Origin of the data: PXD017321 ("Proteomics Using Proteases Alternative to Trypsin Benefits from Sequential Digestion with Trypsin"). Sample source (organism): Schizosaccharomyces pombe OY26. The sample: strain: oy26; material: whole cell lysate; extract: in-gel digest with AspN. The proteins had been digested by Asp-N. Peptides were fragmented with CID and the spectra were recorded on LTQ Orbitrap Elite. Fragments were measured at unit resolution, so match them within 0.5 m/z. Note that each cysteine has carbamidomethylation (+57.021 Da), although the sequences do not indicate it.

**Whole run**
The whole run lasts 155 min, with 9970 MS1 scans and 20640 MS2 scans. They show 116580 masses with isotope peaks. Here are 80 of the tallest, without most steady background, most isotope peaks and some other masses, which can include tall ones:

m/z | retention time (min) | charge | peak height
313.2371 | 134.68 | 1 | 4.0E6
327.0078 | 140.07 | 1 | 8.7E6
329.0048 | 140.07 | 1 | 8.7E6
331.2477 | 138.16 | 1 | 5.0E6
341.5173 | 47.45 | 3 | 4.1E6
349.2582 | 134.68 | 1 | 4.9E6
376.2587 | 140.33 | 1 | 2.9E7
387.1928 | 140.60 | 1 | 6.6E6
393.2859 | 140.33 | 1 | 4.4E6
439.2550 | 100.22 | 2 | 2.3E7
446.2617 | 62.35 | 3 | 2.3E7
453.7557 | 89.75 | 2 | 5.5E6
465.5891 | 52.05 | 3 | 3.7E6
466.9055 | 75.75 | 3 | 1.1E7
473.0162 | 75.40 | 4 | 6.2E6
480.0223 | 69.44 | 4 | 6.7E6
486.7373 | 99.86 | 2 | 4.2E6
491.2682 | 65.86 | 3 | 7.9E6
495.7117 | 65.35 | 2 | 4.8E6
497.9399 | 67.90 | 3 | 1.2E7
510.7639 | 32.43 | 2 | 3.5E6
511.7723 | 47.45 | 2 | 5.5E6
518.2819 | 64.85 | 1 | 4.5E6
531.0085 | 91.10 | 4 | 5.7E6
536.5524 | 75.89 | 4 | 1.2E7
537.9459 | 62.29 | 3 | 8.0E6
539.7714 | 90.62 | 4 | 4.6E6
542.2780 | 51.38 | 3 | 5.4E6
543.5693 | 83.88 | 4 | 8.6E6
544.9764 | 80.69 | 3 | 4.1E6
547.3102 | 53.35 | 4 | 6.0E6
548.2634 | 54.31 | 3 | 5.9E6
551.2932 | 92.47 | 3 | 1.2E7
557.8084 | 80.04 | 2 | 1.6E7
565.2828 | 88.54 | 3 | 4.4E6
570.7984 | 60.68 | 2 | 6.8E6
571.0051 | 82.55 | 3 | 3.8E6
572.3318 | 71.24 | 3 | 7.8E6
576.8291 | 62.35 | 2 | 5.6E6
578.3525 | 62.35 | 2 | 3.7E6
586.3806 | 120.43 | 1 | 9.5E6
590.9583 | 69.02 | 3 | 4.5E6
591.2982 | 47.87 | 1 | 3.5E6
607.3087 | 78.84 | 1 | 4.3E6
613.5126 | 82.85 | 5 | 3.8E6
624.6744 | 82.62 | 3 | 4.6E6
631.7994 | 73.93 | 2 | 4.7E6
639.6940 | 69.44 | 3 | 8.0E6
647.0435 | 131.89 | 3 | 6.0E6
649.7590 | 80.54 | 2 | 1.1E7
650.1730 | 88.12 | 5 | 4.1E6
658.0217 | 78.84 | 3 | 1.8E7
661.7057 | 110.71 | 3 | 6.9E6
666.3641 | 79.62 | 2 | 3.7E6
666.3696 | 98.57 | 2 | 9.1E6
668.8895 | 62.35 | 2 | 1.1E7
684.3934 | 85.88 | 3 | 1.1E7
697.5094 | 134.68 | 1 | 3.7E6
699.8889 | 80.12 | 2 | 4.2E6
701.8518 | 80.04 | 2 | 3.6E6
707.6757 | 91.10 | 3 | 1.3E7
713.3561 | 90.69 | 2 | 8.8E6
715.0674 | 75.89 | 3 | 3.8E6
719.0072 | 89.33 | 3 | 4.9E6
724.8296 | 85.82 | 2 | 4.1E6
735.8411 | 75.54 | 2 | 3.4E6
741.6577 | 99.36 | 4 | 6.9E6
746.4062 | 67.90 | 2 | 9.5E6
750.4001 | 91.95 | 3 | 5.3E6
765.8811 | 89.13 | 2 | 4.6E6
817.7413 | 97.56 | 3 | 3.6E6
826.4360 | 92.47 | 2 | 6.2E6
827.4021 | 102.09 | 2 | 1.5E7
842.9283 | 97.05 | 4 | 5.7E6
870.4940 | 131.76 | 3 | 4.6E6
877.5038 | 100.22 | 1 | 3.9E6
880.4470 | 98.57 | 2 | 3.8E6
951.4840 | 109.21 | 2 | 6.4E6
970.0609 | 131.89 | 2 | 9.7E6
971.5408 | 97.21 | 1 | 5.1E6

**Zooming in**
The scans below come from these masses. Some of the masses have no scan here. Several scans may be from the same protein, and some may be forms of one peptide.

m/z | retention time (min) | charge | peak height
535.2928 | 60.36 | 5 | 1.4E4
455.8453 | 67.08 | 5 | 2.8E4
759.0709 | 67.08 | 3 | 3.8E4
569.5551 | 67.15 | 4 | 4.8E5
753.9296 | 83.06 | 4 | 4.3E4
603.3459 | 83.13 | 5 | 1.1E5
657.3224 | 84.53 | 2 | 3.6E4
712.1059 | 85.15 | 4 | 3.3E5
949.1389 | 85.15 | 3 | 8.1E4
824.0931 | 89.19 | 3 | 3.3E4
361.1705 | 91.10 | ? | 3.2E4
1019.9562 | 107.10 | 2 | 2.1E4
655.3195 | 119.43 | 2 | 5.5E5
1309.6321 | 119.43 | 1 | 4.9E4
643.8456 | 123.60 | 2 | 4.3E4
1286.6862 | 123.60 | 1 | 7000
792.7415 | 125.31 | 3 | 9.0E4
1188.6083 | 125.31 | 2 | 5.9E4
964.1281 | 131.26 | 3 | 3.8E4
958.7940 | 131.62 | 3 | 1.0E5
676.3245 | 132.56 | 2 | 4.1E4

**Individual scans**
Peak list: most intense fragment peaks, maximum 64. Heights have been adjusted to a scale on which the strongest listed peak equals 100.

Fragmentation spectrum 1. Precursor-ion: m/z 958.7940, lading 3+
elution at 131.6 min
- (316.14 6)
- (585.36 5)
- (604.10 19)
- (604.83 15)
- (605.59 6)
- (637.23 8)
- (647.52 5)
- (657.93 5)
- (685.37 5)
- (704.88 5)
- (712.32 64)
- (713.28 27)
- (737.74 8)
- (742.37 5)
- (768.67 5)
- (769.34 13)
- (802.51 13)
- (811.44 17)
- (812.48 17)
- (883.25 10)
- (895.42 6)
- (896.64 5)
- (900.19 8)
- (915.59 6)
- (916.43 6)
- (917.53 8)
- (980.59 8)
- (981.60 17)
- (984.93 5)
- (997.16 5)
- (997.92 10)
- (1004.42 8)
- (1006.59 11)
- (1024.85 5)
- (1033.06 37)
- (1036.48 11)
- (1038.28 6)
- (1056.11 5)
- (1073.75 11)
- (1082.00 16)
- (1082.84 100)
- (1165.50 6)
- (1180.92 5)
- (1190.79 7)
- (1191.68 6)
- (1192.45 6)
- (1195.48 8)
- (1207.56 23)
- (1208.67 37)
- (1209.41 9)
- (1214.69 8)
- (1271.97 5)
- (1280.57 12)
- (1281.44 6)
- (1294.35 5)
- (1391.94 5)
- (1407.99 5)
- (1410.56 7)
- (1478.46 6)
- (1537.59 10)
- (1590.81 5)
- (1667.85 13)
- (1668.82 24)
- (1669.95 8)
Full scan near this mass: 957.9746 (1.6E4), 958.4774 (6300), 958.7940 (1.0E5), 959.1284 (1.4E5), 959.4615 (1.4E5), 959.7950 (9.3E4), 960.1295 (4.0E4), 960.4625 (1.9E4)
Top candidate: DATAQMAILQFMSAGMPEVAVPVTVHC
Confidence in the match: probable
Protein: Aconitate hydratase, mitochondrial (SPAC24C9.06c, O13966)
What each peak is: [(316.14, "y2"), (712.32, "y6"), (811.44, "y7"), (981.60, "y9"), (1207.56, "y11"), (980.59, "y18++"), (1294.35, "y24++"), (802.51, "b8"), (915.59, "b9"), (1190.79, "b11"), (704.88, "b13++"), (769.34, "b15++"), (1667.85, "b16"), (883.25, "b17++"), (997.16, "b19++"), (1082.00, "b21++"), (1280.57, "b25++"), (713.28, "y6 M+1"), (1191.68, "b11 M+1")]

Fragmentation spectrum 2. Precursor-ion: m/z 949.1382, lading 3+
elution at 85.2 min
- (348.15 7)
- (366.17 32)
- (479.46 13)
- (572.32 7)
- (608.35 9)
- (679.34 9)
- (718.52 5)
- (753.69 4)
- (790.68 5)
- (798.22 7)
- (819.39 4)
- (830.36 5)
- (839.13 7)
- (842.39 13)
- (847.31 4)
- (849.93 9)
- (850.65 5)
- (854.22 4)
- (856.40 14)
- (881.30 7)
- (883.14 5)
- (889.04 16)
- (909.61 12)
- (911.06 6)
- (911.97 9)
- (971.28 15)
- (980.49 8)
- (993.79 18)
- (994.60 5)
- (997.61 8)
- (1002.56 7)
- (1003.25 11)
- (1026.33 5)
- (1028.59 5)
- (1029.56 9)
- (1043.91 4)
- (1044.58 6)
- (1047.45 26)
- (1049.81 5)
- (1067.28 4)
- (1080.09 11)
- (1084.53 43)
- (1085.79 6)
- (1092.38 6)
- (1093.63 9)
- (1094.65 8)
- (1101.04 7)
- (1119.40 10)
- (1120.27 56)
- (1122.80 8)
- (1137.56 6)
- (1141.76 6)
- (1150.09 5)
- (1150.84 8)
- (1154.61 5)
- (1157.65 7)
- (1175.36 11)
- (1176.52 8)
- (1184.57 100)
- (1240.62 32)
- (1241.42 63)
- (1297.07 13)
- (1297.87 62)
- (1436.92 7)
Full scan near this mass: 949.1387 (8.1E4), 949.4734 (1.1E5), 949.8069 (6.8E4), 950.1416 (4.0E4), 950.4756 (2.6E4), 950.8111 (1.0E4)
Top candidate: DHLIEAYEGGPIDLERANVTNKEVY
Confidence in the match: confident
Protein: Aconitate hydratase, mitochondrial (SPAC24C9.06c, O13966)
What each peak is: [(718.52, "y12++"), (479.46, "y12+++"), (909.61, "y16++"), (1002.56, "y18++"), (1084.53, "y19++"), (1119.40, "y20++"), (1184.57, "y21++"), (1240.62, "y22++"), (1297.07, "y23++"), (366.17, "b3"), (608.35, "b5"), (679.34, "b6"), (842.39, "b7"), (1028.59, "b9"), (997.61, "b18++"), (1047.45, "b19++"), (889.04, "b24+++"), (348.15, "b3-H2O")]

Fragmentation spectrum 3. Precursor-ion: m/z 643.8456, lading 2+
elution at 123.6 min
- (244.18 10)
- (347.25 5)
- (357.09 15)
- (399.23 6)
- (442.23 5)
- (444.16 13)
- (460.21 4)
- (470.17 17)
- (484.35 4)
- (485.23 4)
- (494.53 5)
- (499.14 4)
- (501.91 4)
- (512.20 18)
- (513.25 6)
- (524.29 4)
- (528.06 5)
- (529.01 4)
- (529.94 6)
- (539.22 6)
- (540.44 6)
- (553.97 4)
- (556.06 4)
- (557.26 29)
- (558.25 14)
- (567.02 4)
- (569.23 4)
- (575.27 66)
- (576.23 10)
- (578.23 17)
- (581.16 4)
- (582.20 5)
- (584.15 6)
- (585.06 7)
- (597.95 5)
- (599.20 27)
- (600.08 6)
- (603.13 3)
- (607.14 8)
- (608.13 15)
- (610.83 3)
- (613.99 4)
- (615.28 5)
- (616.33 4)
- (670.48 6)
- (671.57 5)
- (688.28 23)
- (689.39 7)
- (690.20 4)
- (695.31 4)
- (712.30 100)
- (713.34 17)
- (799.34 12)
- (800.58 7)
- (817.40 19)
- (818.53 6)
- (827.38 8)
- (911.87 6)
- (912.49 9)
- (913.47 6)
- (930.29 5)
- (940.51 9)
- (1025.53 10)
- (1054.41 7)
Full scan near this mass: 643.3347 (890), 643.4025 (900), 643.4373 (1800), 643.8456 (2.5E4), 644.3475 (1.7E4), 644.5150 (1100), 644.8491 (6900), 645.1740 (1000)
Top candidate: DQIIEIDLNTL
Confidence in the match: confident
Protein: Aconitate hydratase, mitochondrial (SPAC24C9.06c, O13966)
What each peak is: [(347.25, "y3"), (460.21, "y4"), (575.27, "y5"), (688.28, "y6"), (817.40, "y7"), (244.18, "b2"), (357.09, "b3"), (470.17, "b4"), (599.20, "b5"), (712.30, "b6"), (827.38, "b7"), (940.51, "b8"), (1054.41, "b9"), (557.26, "y5-H2O"), (1025.53, "y9-H2O"), (581.16, "b5-H2O"), (582.20, "b5-NH3"), (695.31, "b6-NH3"), (799.34, "y7-H2O or a7"), (912.49, "y8-H2O or a8"), (558.25, "y5-H2O M+1"), (576.23, "y5 M+1"), (600.08, "b5 M+1"), (689.39, "y6 M+1"), (713.34, "b6 M+1"), (818.53, "y7 M+1")]

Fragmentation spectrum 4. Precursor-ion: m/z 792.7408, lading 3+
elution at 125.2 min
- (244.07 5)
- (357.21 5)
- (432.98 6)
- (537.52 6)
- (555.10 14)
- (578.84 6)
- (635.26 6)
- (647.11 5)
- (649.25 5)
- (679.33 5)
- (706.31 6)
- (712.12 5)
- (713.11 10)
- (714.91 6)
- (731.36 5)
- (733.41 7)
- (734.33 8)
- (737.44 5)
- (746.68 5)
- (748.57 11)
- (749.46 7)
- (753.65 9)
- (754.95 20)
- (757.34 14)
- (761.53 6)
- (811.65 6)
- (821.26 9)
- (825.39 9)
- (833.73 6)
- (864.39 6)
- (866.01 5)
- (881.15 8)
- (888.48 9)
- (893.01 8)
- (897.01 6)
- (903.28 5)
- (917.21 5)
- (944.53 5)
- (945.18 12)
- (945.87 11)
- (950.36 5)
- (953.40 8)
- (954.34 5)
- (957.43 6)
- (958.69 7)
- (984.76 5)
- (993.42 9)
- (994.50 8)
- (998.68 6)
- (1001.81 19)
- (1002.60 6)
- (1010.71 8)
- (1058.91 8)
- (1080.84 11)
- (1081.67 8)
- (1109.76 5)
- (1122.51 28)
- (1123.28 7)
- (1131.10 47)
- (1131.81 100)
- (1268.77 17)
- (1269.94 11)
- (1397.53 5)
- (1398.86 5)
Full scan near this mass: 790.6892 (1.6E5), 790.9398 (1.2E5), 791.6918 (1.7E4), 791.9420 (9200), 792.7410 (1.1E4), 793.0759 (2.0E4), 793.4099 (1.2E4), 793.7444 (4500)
Top candidate: DQIIEIDLNTLEPHLNGPFTP
Confidence in the match: probable
Protein: Aconitate hydratase, mitochondrial (SPAC24C9.06c, O13966)
What each peak is: [(555.10, "y10++"), (1010.71, "y18++"), (244.07, "b2"), (357.21, "b3"), (1268.77, "b11"), (1397.53, "b12"), (958.69, "b17++"), (1080.84, "b19++"), (945.18, "y17-H2O++"), (1131.10, "y20++ or b20++"), (1269.94, "b11 M+1")]

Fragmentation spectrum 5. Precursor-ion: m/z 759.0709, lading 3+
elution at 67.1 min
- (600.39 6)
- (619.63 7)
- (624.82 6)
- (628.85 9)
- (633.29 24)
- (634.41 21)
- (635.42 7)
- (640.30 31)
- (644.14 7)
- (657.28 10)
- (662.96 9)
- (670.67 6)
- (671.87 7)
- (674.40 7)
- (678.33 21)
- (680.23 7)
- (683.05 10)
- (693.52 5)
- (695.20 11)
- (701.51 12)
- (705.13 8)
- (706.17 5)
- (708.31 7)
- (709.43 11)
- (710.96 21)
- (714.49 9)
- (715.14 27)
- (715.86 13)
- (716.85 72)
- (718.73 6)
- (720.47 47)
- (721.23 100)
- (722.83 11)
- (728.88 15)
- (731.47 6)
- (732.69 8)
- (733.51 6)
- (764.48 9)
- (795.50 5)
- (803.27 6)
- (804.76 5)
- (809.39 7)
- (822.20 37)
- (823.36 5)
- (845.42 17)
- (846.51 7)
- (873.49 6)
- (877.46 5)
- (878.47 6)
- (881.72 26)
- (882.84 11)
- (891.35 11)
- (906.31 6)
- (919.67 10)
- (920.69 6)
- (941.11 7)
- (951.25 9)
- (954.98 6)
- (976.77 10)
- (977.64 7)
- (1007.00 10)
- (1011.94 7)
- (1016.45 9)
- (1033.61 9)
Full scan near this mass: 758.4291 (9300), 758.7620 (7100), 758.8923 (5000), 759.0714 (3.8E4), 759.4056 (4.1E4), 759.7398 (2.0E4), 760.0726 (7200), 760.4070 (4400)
Top candidate: DIERGVSYLKLRPDRVACQ
Confidence in the match: probable
Protein: Aconitate hydratase, mitochondrial (SPAC24C9.06c, O13966)
What each peak is: [(633.29, "y5"), (845.42, "y7"), (678.33, "y11++"), (881.72, "y15++"), (640.30, "y16+++"), (1033.61, "b9"), (715.86, "b12++"), (764.48, "b13++"), (822.20, "b14++"), (846.51, "y7 M+1")]

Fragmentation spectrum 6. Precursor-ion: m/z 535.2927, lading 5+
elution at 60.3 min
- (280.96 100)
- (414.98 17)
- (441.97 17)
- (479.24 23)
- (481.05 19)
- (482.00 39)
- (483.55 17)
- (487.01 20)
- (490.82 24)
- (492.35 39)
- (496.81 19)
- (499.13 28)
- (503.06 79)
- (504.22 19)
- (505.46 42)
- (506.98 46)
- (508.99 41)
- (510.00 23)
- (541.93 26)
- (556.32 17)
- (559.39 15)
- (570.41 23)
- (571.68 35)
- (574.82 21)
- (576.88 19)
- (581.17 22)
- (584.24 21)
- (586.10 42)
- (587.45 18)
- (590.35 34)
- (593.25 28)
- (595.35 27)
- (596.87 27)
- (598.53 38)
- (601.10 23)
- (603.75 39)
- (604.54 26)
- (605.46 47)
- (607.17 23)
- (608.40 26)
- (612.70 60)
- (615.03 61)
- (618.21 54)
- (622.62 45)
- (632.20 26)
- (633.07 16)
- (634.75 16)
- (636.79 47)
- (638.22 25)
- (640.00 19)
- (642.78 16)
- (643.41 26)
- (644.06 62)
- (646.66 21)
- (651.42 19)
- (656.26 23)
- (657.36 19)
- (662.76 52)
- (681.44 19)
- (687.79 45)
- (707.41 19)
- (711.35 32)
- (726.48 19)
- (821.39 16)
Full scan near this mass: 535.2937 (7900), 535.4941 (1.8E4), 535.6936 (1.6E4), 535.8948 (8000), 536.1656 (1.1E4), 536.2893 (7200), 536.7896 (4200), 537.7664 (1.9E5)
Top candidate: DAKKVAMSNFEKNKFINYQRIK
Confidence in the match: probable
Protein: Aconitate hydratase, mitochondrial (SPAC24C9.06c, O13966)
What each peak is: [(707.41, "y5"), (821.39, "y6"), (615.03, "y14+++"), (644.06, "y15+++"), (711.35, "y17+++"), (618.21, "b16+++"), (595.35, "b6-H2O"), (726.48, "y11++ or b7-H2O")]

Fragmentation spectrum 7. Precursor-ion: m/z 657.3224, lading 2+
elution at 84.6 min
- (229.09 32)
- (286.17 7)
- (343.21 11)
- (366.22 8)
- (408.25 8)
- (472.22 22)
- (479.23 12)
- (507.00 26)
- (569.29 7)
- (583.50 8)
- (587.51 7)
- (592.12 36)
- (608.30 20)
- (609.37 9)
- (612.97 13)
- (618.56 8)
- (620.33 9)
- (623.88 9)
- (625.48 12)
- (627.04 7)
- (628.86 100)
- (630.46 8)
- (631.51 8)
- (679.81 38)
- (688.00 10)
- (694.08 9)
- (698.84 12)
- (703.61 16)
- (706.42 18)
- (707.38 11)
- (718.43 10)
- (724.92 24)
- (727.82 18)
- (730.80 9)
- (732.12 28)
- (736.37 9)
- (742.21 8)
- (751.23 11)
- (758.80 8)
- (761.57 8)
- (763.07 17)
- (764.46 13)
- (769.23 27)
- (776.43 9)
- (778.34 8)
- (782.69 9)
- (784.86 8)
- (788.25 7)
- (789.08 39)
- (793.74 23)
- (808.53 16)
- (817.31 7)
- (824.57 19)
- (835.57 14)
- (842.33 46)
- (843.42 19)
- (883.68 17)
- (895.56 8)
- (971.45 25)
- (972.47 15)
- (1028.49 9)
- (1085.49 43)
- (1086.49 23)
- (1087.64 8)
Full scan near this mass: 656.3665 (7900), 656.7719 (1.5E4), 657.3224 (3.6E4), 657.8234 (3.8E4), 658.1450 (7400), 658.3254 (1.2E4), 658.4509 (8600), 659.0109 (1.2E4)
Compared with scan 2, this peptide measures about 1531.76 Da lighter. Shared peaks include that scan's b3, b5, b7 and b9.
Top candidate: DHLIEAYEGGPI
Confidence in the match: confident
Protein: Aconitate hydratase, mitochondrial (SPAC24C9.06c, O13966)
What each peak is: [(229.09, "y2"), (286.17, "y3"), (343.21, "y4"), (472.22, "y5"), (706.42, "y7"), (366.22, "b3"), (479.23, "b4"), (608.30, "b5"), (842.33, "b7"), (971.45, "b8"), (1028.49, "b9"), (1085.49, "b10"), (592.12, "b11++"), (817.31, "y8-H2O"), (609.37, "b5 M+1"), (843.42, "b7 M+1"), (972.47, "b8 M+1"), (1086.49, "b10 M+1")]

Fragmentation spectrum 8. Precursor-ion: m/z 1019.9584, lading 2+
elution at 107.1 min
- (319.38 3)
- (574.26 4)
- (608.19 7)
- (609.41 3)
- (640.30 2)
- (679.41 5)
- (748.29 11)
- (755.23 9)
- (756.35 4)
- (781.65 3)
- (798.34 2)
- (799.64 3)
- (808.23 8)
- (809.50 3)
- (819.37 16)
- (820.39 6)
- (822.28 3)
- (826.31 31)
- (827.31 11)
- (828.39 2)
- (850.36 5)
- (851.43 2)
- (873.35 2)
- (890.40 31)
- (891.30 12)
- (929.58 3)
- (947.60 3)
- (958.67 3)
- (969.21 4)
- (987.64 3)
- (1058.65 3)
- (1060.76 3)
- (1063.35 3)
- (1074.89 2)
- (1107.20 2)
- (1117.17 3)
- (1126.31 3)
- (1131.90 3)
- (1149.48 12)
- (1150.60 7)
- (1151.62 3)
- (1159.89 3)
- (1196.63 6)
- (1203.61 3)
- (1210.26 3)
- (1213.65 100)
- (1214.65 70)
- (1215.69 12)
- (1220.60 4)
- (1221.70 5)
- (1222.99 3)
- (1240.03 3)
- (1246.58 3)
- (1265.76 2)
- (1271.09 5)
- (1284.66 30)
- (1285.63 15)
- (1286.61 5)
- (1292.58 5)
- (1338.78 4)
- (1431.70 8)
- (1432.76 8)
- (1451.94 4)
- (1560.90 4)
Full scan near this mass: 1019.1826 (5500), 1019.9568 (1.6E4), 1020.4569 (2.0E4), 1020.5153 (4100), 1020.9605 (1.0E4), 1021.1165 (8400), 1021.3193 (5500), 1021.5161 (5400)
Top candidate: DYAEEFAPIIAADENAHY
Confidence in the match: confident
Protein: Aconitate hydratase, mitochondrial (SPAC24C9.06c, O13966)
What each peak is: [(748.29, "y6"), (819.37, "y7"), (890.40, "y8"), (1213.65, "y11"), (1284.66, "y12"), (1431.70, "y13"), (608.19, "b5"), (755.23, "b6"), (826.31, "b7"), (1149.48, "b10"), (1220.60, "b11"), (873.35, "y8-NH3"), (1196.63, "y11-NH3"), (808.23, "b7-H2O"), (798.34, "a7"), (756.35, "b6 M+1"), (820.39, "y7 M+1"), (827.31, "b7 M+1"), (891.30, "y8 M+1"), (1150.60, "b10 M+1"), (1214.65, "y11 M+1"), (1285.63, "y12 M+1"), (1432.76, "y13 M+1")]

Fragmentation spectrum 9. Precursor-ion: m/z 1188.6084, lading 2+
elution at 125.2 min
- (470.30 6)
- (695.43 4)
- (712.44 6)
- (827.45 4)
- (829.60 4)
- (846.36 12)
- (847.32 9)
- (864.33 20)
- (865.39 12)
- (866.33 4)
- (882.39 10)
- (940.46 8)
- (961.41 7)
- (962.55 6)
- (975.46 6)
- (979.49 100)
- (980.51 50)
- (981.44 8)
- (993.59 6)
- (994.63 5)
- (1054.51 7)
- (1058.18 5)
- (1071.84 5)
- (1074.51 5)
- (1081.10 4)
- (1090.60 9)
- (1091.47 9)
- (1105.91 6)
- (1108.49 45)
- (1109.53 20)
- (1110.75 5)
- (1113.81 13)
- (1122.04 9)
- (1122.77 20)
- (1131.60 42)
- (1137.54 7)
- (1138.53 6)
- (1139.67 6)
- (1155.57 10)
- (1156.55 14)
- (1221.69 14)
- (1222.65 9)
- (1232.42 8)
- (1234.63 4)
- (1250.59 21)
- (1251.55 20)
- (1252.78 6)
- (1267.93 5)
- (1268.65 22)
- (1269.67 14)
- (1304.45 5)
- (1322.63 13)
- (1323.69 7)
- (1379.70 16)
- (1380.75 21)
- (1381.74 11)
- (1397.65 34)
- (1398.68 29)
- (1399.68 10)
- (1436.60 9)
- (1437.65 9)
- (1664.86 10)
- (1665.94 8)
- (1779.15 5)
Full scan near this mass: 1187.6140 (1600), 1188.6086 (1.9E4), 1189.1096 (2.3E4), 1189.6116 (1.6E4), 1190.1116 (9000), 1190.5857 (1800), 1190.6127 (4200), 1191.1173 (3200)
Compared with scan 3, this peptide measures about 1089.53 Da heavier. The peaks in common include scan 3's b4, b6, b7, b8 and b9. Shifted by that mass: scan 3's y3 to 1436.60 (y13 here), y5 to 1664.86 (y15 here).
Top candidate: DQIIEIDLNTLEPHLNGPFTP
Confidence in the match: probable
Protein: Aconitate hydratase, mitochondrial (SPAC24C9.06c, O13966)
What each peak is: [(882.39, "y8"), (979.49, "y9"), (1108.49, "y10"), (1221.69, "y11"), (1322.63, "y12"), (1436.60, "y13"), (1664.86, "y15"), (470.30, "b4"), (712.44, "b6"), (827.45, "b7"), (940.46, "b8"), (1054.51, "b9"), (1155.57, "b10"), (1268.65, "b11"), (1397.65, "b12"), (961.41, "y9-H2O"), (1090.60, "y10-H2O"), (1058.18, "y19-H2O++"), (695.43, "b6-NH3"), (1137.54, "b10-H2O"), (1250.59, "b11-H2O"), (1379.70, "b12-H2O"), (1380.75, "b12-NH3"), (1122.04, "y20-H2O++ or b20-H2O++"), (962.55, "y9-H2O M+1"), (980.51, "y9 M+1"), (1109.53, "y10 M+1"), (1222.65, "y11 M+1"), (1251.55, "b11-H2O M+1"), (1269.67, "b11 M+1"), (1323.69, "y12 M+1"), (1381.74, "b12-NH3 M+1"), (1398.68, "b12 M+1"), (1437.65, "y13 M+1"), (1665.94, "y15 M+1")]

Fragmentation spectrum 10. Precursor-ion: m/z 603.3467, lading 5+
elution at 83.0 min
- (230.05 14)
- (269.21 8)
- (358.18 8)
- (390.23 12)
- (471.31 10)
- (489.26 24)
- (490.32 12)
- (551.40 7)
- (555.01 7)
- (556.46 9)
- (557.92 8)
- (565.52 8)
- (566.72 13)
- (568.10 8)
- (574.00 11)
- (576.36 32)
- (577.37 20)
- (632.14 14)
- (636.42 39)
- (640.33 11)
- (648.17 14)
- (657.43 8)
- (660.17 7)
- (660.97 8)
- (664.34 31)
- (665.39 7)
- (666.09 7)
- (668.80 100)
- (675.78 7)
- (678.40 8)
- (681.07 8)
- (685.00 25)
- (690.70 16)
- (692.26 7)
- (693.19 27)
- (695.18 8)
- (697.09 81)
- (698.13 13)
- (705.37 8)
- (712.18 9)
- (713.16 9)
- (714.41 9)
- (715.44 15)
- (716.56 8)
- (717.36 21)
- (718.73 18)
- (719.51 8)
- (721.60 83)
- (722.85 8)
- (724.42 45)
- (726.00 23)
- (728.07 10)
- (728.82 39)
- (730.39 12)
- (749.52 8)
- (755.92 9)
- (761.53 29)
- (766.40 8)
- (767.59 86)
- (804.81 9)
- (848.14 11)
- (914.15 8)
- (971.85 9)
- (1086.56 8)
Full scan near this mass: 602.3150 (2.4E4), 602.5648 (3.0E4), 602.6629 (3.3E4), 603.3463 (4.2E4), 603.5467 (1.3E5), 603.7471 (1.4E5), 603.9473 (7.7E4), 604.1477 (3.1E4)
Top candidate: DNLEIVKKRLNRPLTYSEKILYGHL
Confidence in the match: probable
Protein: Aconitate hydratase, mitochondrial (SPAC24C9.06c, O13966)
What each peak is: [(269.21, "y2"), (489.26, "y4"), (715.44, "y6"), (358.18, "y6++"), (767.59, "y13++"), (848.14, "y21+++"), (230.05, "b2"), (724.42, "b18+++"), (716.56, "y6 M+1")]

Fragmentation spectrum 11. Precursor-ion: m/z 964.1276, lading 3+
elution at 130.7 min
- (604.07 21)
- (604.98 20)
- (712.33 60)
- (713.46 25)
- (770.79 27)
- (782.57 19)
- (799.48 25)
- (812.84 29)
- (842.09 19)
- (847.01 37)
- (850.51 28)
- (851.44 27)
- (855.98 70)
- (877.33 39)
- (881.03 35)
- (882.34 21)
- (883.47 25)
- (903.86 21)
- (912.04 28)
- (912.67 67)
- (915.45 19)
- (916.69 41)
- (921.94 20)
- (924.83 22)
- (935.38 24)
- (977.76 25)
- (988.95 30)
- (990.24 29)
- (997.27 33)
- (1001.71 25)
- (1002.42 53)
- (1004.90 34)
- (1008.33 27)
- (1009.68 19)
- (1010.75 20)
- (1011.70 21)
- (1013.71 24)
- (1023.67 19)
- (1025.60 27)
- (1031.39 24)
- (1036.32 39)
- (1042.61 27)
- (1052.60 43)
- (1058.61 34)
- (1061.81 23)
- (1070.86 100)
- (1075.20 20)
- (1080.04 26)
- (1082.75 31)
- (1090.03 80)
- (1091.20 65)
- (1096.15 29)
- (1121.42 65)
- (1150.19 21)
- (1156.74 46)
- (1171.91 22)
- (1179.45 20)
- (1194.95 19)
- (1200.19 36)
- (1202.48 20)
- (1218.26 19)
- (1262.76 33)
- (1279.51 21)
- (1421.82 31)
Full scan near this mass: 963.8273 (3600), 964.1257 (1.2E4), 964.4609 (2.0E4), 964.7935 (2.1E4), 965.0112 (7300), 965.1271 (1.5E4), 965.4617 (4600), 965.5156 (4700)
Top candidate: DATAQMAILQFM(+15.99)SAGMPEVAVPVTVHC
Confidence in the match: possible
Lower-ranked matches: DATAQMAILQFMSAGM(+15.99)PEVAVPVTVHC (possible)
The peaks do not settle the modification site.
Protein: Aconitate hydratase, mitochondrial (SPAC24C9.06c, O13966)
What each peak is, assuming the first: [(712.33, "y6"), (882.34, "y8"), (924.83, "y17++"), (988.95, "y18++"), (1202.48, "y22++"), (915.45, "b9"), (1004.90, "b19++"), (1090.03, "b21++"), (1025.60, "b10-H2O"), (713.46, "y6 M+1")]

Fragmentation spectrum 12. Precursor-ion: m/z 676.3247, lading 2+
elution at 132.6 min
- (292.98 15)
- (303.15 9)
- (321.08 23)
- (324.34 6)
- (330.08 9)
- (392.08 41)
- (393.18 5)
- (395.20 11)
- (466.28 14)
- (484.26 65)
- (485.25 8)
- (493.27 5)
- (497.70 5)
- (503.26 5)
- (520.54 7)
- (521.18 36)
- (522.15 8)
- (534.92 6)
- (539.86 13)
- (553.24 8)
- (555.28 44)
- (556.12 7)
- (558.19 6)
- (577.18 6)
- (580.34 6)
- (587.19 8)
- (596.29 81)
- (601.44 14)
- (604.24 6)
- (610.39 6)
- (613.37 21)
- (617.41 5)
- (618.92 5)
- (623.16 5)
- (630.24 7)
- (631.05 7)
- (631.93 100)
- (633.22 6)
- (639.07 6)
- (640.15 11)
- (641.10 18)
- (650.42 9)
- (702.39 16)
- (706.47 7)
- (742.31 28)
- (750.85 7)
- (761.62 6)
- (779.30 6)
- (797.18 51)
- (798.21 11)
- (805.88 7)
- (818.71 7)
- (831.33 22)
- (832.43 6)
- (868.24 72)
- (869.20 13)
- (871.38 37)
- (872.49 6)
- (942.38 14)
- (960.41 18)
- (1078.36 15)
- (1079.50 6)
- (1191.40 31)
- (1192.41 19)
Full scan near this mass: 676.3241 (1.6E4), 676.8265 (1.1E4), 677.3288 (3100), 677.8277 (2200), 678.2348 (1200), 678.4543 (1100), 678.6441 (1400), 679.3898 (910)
Top candidate: (+42.01)-DYAEEFAPIIAA
Confidence in the match: probable
Protein: Aconitate hydratase, mitochondrial (SPAC24C9.06c, O13966)
What each peak is: [(484.26, "y5"), (555.28, "y6"), (702.39, "y7"), (831.33, "y8"), (960.41, "y9"), (321.08, "b2"), (392.08, "b3"), (521.18, "b4"), (797.18, "b6"), (868.24, "b7"), (1078.36, "b9"), (1191.40, "b10"), (466.28, "y5-H2O"), (942.38, "y9-H2O"), (303.15, "b2-H2O"), (779.30, "b6-H2O"), (292.98, "a2"), (493.27, "a4"), (393.18, "b3 M+1"), (485.25, "y5 M+1"), (522.15, "b4 M+1"), (556.12, "y6 M+1"), (798.21, "b6 M+1"), (832.43, "y8 M+1"), (869.20, "b7 M+1"), (1079.50, "b9 M+1"), (1192.41, "b10 M+1")]

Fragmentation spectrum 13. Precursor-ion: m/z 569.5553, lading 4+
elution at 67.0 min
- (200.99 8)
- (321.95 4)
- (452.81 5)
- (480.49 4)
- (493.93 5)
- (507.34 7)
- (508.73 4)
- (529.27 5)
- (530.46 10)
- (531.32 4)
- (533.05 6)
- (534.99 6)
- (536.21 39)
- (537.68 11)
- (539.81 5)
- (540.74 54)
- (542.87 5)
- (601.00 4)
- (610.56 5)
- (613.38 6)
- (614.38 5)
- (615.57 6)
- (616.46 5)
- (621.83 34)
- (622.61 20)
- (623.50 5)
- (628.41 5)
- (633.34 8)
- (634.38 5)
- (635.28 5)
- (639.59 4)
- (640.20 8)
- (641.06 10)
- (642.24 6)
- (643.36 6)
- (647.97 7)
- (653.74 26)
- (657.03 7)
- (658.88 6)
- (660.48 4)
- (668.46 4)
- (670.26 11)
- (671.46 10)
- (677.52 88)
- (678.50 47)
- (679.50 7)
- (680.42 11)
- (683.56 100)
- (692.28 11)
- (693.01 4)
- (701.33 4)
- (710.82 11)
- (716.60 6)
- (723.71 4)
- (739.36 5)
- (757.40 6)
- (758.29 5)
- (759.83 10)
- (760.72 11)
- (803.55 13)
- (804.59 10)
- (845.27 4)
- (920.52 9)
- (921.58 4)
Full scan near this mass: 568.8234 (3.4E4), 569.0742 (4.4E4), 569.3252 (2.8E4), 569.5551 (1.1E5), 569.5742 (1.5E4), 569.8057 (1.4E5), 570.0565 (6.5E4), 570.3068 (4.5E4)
Top candidate: DIERGVSYLKLRPDRVACQ
Confidence in the match: confident
Protein: Aconitate hydratase, mitochondrial (SPAC24C9.06c, O13966)
What each peak is: [(633.34, "y5"), (845.27, "y7"), (621.83, "y10++"), (759.83, "y12++"), (803.55, "y13++"), (536.21, "y13+++"), (670.26, "b6"), (757.40, "b7"), (920.52, "b8"), (710.82, "b18+++"), (739.36, "b7-H2O"), (921.58, "b8 M+1")]

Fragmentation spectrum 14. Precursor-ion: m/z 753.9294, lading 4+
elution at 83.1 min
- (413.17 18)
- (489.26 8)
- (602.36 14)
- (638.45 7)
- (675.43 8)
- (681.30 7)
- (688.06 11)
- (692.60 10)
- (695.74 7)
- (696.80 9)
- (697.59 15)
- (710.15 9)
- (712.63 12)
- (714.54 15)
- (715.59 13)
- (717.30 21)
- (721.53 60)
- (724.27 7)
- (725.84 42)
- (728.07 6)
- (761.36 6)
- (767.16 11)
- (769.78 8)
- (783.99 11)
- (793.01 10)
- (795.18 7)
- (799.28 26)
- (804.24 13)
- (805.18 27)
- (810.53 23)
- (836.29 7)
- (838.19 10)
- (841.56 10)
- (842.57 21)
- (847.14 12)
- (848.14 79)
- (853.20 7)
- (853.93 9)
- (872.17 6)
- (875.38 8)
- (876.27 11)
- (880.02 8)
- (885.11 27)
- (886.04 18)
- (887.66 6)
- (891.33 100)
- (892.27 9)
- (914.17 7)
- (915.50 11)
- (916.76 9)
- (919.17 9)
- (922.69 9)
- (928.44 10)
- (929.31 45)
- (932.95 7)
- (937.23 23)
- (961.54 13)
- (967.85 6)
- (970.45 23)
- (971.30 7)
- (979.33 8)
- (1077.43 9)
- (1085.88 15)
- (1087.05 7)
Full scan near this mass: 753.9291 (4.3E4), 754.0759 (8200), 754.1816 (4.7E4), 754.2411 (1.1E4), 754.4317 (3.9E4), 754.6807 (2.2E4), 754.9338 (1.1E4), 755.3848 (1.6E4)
Top candidate: DNLEIVKKRLNRPLTYSEKILYGHL
Confidence in the match: confident
Protein: Aconitate hydratase, mitochondrial (SPAC24C9.06c, O13966)
What each peak is: [(489.26, "y4"), (602.36, "y5"), (848.14, "y21+++"), (891.33, "y22+++"), (1085.88, "b18++")]

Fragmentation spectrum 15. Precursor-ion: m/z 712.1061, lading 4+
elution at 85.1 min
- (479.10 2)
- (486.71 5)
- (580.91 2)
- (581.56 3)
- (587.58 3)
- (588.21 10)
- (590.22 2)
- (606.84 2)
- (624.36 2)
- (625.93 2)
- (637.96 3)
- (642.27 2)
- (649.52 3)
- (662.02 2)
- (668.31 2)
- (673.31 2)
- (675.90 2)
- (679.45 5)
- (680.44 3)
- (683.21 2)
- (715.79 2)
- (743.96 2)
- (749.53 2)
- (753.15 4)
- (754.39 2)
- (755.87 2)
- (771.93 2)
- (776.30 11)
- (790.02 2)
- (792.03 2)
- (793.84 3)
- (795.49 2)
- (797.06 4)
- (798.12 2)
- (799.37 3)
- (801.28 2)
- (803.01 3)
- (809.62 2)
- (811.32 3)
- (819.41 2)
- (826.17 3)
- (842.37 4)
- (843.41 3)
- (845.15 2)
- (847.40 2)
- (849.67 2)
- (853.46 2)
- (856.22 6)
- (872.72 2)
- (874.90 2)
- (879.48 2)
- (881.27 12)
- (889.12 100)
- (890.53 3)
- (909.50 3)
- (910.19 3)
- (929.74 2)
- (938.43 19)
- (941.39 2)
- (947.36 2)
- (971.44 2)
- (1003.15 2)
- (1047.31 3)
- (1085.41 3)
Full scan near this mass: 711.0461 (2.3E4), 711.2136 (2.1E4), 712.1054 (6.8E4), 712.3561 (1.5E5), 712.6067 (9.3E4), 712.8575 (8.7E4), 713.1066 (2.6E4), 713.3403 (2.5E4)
Compared with scan 7, the neutral mass is about 1531.77 Da heavier. Recurring here: scan 7's b7, b8 and b10.
Top candidate: DHLIEAYEGGPIDLERANVTNKEVY
Confidence in the match: probable
Protein: Aconitate hydratase, mitochondrial (SPAC24C9.06c, O13966)
What each peak is: [(776.30, "y13++"), (881.27, "y15++"), (938.43, "y17++"), (842.37, "b7"), (971.44, "b8"), (1085.41, "b10"), (889.12, "b24+++")]

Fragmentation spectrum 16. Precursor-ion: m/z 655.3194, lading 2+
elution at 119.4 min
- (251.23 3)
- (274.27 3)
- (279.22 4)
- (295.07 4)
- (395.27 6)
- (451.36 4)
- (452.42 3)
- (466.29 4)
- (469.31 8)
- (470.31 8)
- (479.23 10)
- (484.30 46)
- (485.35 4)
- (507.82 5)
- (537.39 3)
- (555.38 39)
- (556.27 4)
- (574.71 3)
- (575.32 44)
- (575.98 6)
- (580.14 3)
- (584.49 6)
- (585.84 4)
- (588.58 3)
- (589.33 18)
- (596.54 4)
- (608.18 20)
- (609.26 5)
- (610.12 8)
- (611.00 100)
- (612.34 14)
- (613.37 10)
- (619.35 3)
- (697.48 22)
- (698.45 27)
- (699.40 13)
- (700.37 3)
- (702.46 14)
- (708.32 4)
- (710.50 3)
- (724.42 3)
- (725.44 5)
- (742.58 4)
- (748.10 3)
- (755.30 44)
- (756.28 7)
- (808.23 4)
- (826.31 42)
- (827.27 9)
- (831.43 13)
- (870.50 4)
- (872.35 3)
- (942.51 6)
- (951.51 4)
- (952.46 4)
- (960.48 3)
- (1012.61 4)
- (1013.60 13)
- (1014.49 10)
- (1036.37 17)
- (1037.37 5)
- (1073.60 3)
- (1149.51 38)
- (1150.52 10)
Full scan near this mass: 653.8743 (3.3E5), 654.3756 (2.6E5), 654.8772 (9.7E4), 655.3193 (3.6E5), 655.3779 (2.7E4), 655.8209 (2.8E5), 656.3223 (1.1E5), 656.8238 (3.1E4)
Compared with scan 12, this peptide measures about 42.01 Da lighter. The peaks in common include scan 12's y5, y6, y7, y8 and y9. Moved by the same mass: scan 12's b2 to 279.22, b4 to 479.23, b6 to 755.30, b7 to 826.31, b9 to 1036.37.
Top candidate: DYAEEFAPIIAA
Confidence in the match: confident
Protein: Aconitate hydratase, mitochondrial (SPAC24C9.06c, O13966)
What each peak is: [(274.27, "y3"), (484.30, "y5"), (555.38, "y6"), (702.46, "y7"), (831.43, "y8"), (960.48, "y9"), (279.22, "b2"), (479.23, "b4"), (608.18, "b5"), (755.30, "b6"), (826.31, "b7"), (1036.37, "b9"), (1149.51, "b10"), (466.29, "y5-H2O"), (942.51, "y9-H2O"), (1013.60, "y10-H2O"), (808.23, "b7-H2O"), (251.23, "a2"), (580.14, "a5"), (485.35, "y5 M+1"), (556.27, "y6 M+1"), (609.26, "b5 M+1"), (756.28, "b6 M+1"), (827.27, "b7 M+1"), (1014.49, "y10-H2O M+1"), (1037.37, "b9 M+1"), (1150.52, "b10 M+1")]

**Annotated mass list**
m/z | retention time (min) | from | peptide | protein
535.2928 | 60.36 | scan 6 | DAKKVAMSNFEKNKFINYQRIK | SPAC24C9.06c
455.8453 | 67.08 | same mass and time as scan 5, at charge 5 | DIERGVSYLKLRPDRVACQ | SPAC24C9.06c
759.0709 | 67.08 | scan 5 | DIERGVSYLKLRPDRVACQ | SPAC24C9.06c
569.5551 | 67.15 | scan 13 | DIERGVSYLKLRPDRVACQ | SPAC24C9.06c
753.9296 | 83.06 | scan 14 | DNLEIVKKRLNRPLTYSEKILYGHL | SPAC24C9.06c
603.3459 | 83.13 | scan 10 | DNLEIVKKRLNRPLTYSEKILYGHL | SPAC24C9.06c
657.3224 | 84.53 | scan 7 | DHLIEAYEGGPI | SPAC24C9.06c
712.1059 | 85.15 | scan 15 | DHLIEAYEGGPIDLERANVTNKEVY | SPAC24C9.06c
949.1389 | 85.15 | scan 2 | DHLIEAYEGGPIDLERANVTNKEVY | SPAC24C9.06c
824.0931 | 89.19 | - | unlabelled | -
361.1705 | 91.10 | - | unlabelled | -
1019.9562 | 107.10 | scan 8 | DYAEEFAPIIAADENAHY | SPAC24C9.06c
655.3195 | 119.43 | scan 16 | DYAEEFAPIIAA | SPAC24C9.06c
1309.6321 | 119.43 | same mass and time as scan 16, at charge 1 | DYAEEFAPIIAA | SPAC24C9.06c
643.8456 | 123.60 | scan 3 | DQIIEIDLNTL | SPAC24C9.06c
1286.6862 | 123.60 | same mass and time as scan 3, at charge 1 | DQIIEIDLNTL | SPAC24C9.06c
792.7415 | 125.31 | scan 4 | DQIIEIDLNTLEPHLNGPFTP | SPAC24C9.06c
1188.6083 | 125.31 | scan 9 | DQIIEIDLNTLEPHLNGPFTP | SPAC24C9.06c
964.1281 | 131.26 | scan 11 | DATAQMAILQFM(+15.99)SAGMPEVAVPVTVHC (site uncertain) | SPAC24C9.06c
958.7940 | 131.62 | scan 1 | DATAQMAILQFMSAGMPEVAVPVTVHC | SPAC24C9.06c
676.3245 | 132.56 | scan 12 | (+42.01)-DYAEEFAPIIAA | SPAC24C9.06c

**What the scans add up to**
- Scans 1, 2, 3, 4, 5, 6, 7, 8, 9, 10, 11, 12, 13, 14, 15 and 16: 10 peptides of Aconitate hydratase, mitochondrial (SPAC24C9.06c, O13966). These scans cover residues 35-81, 88-158 and 324-362 of its 789 residues.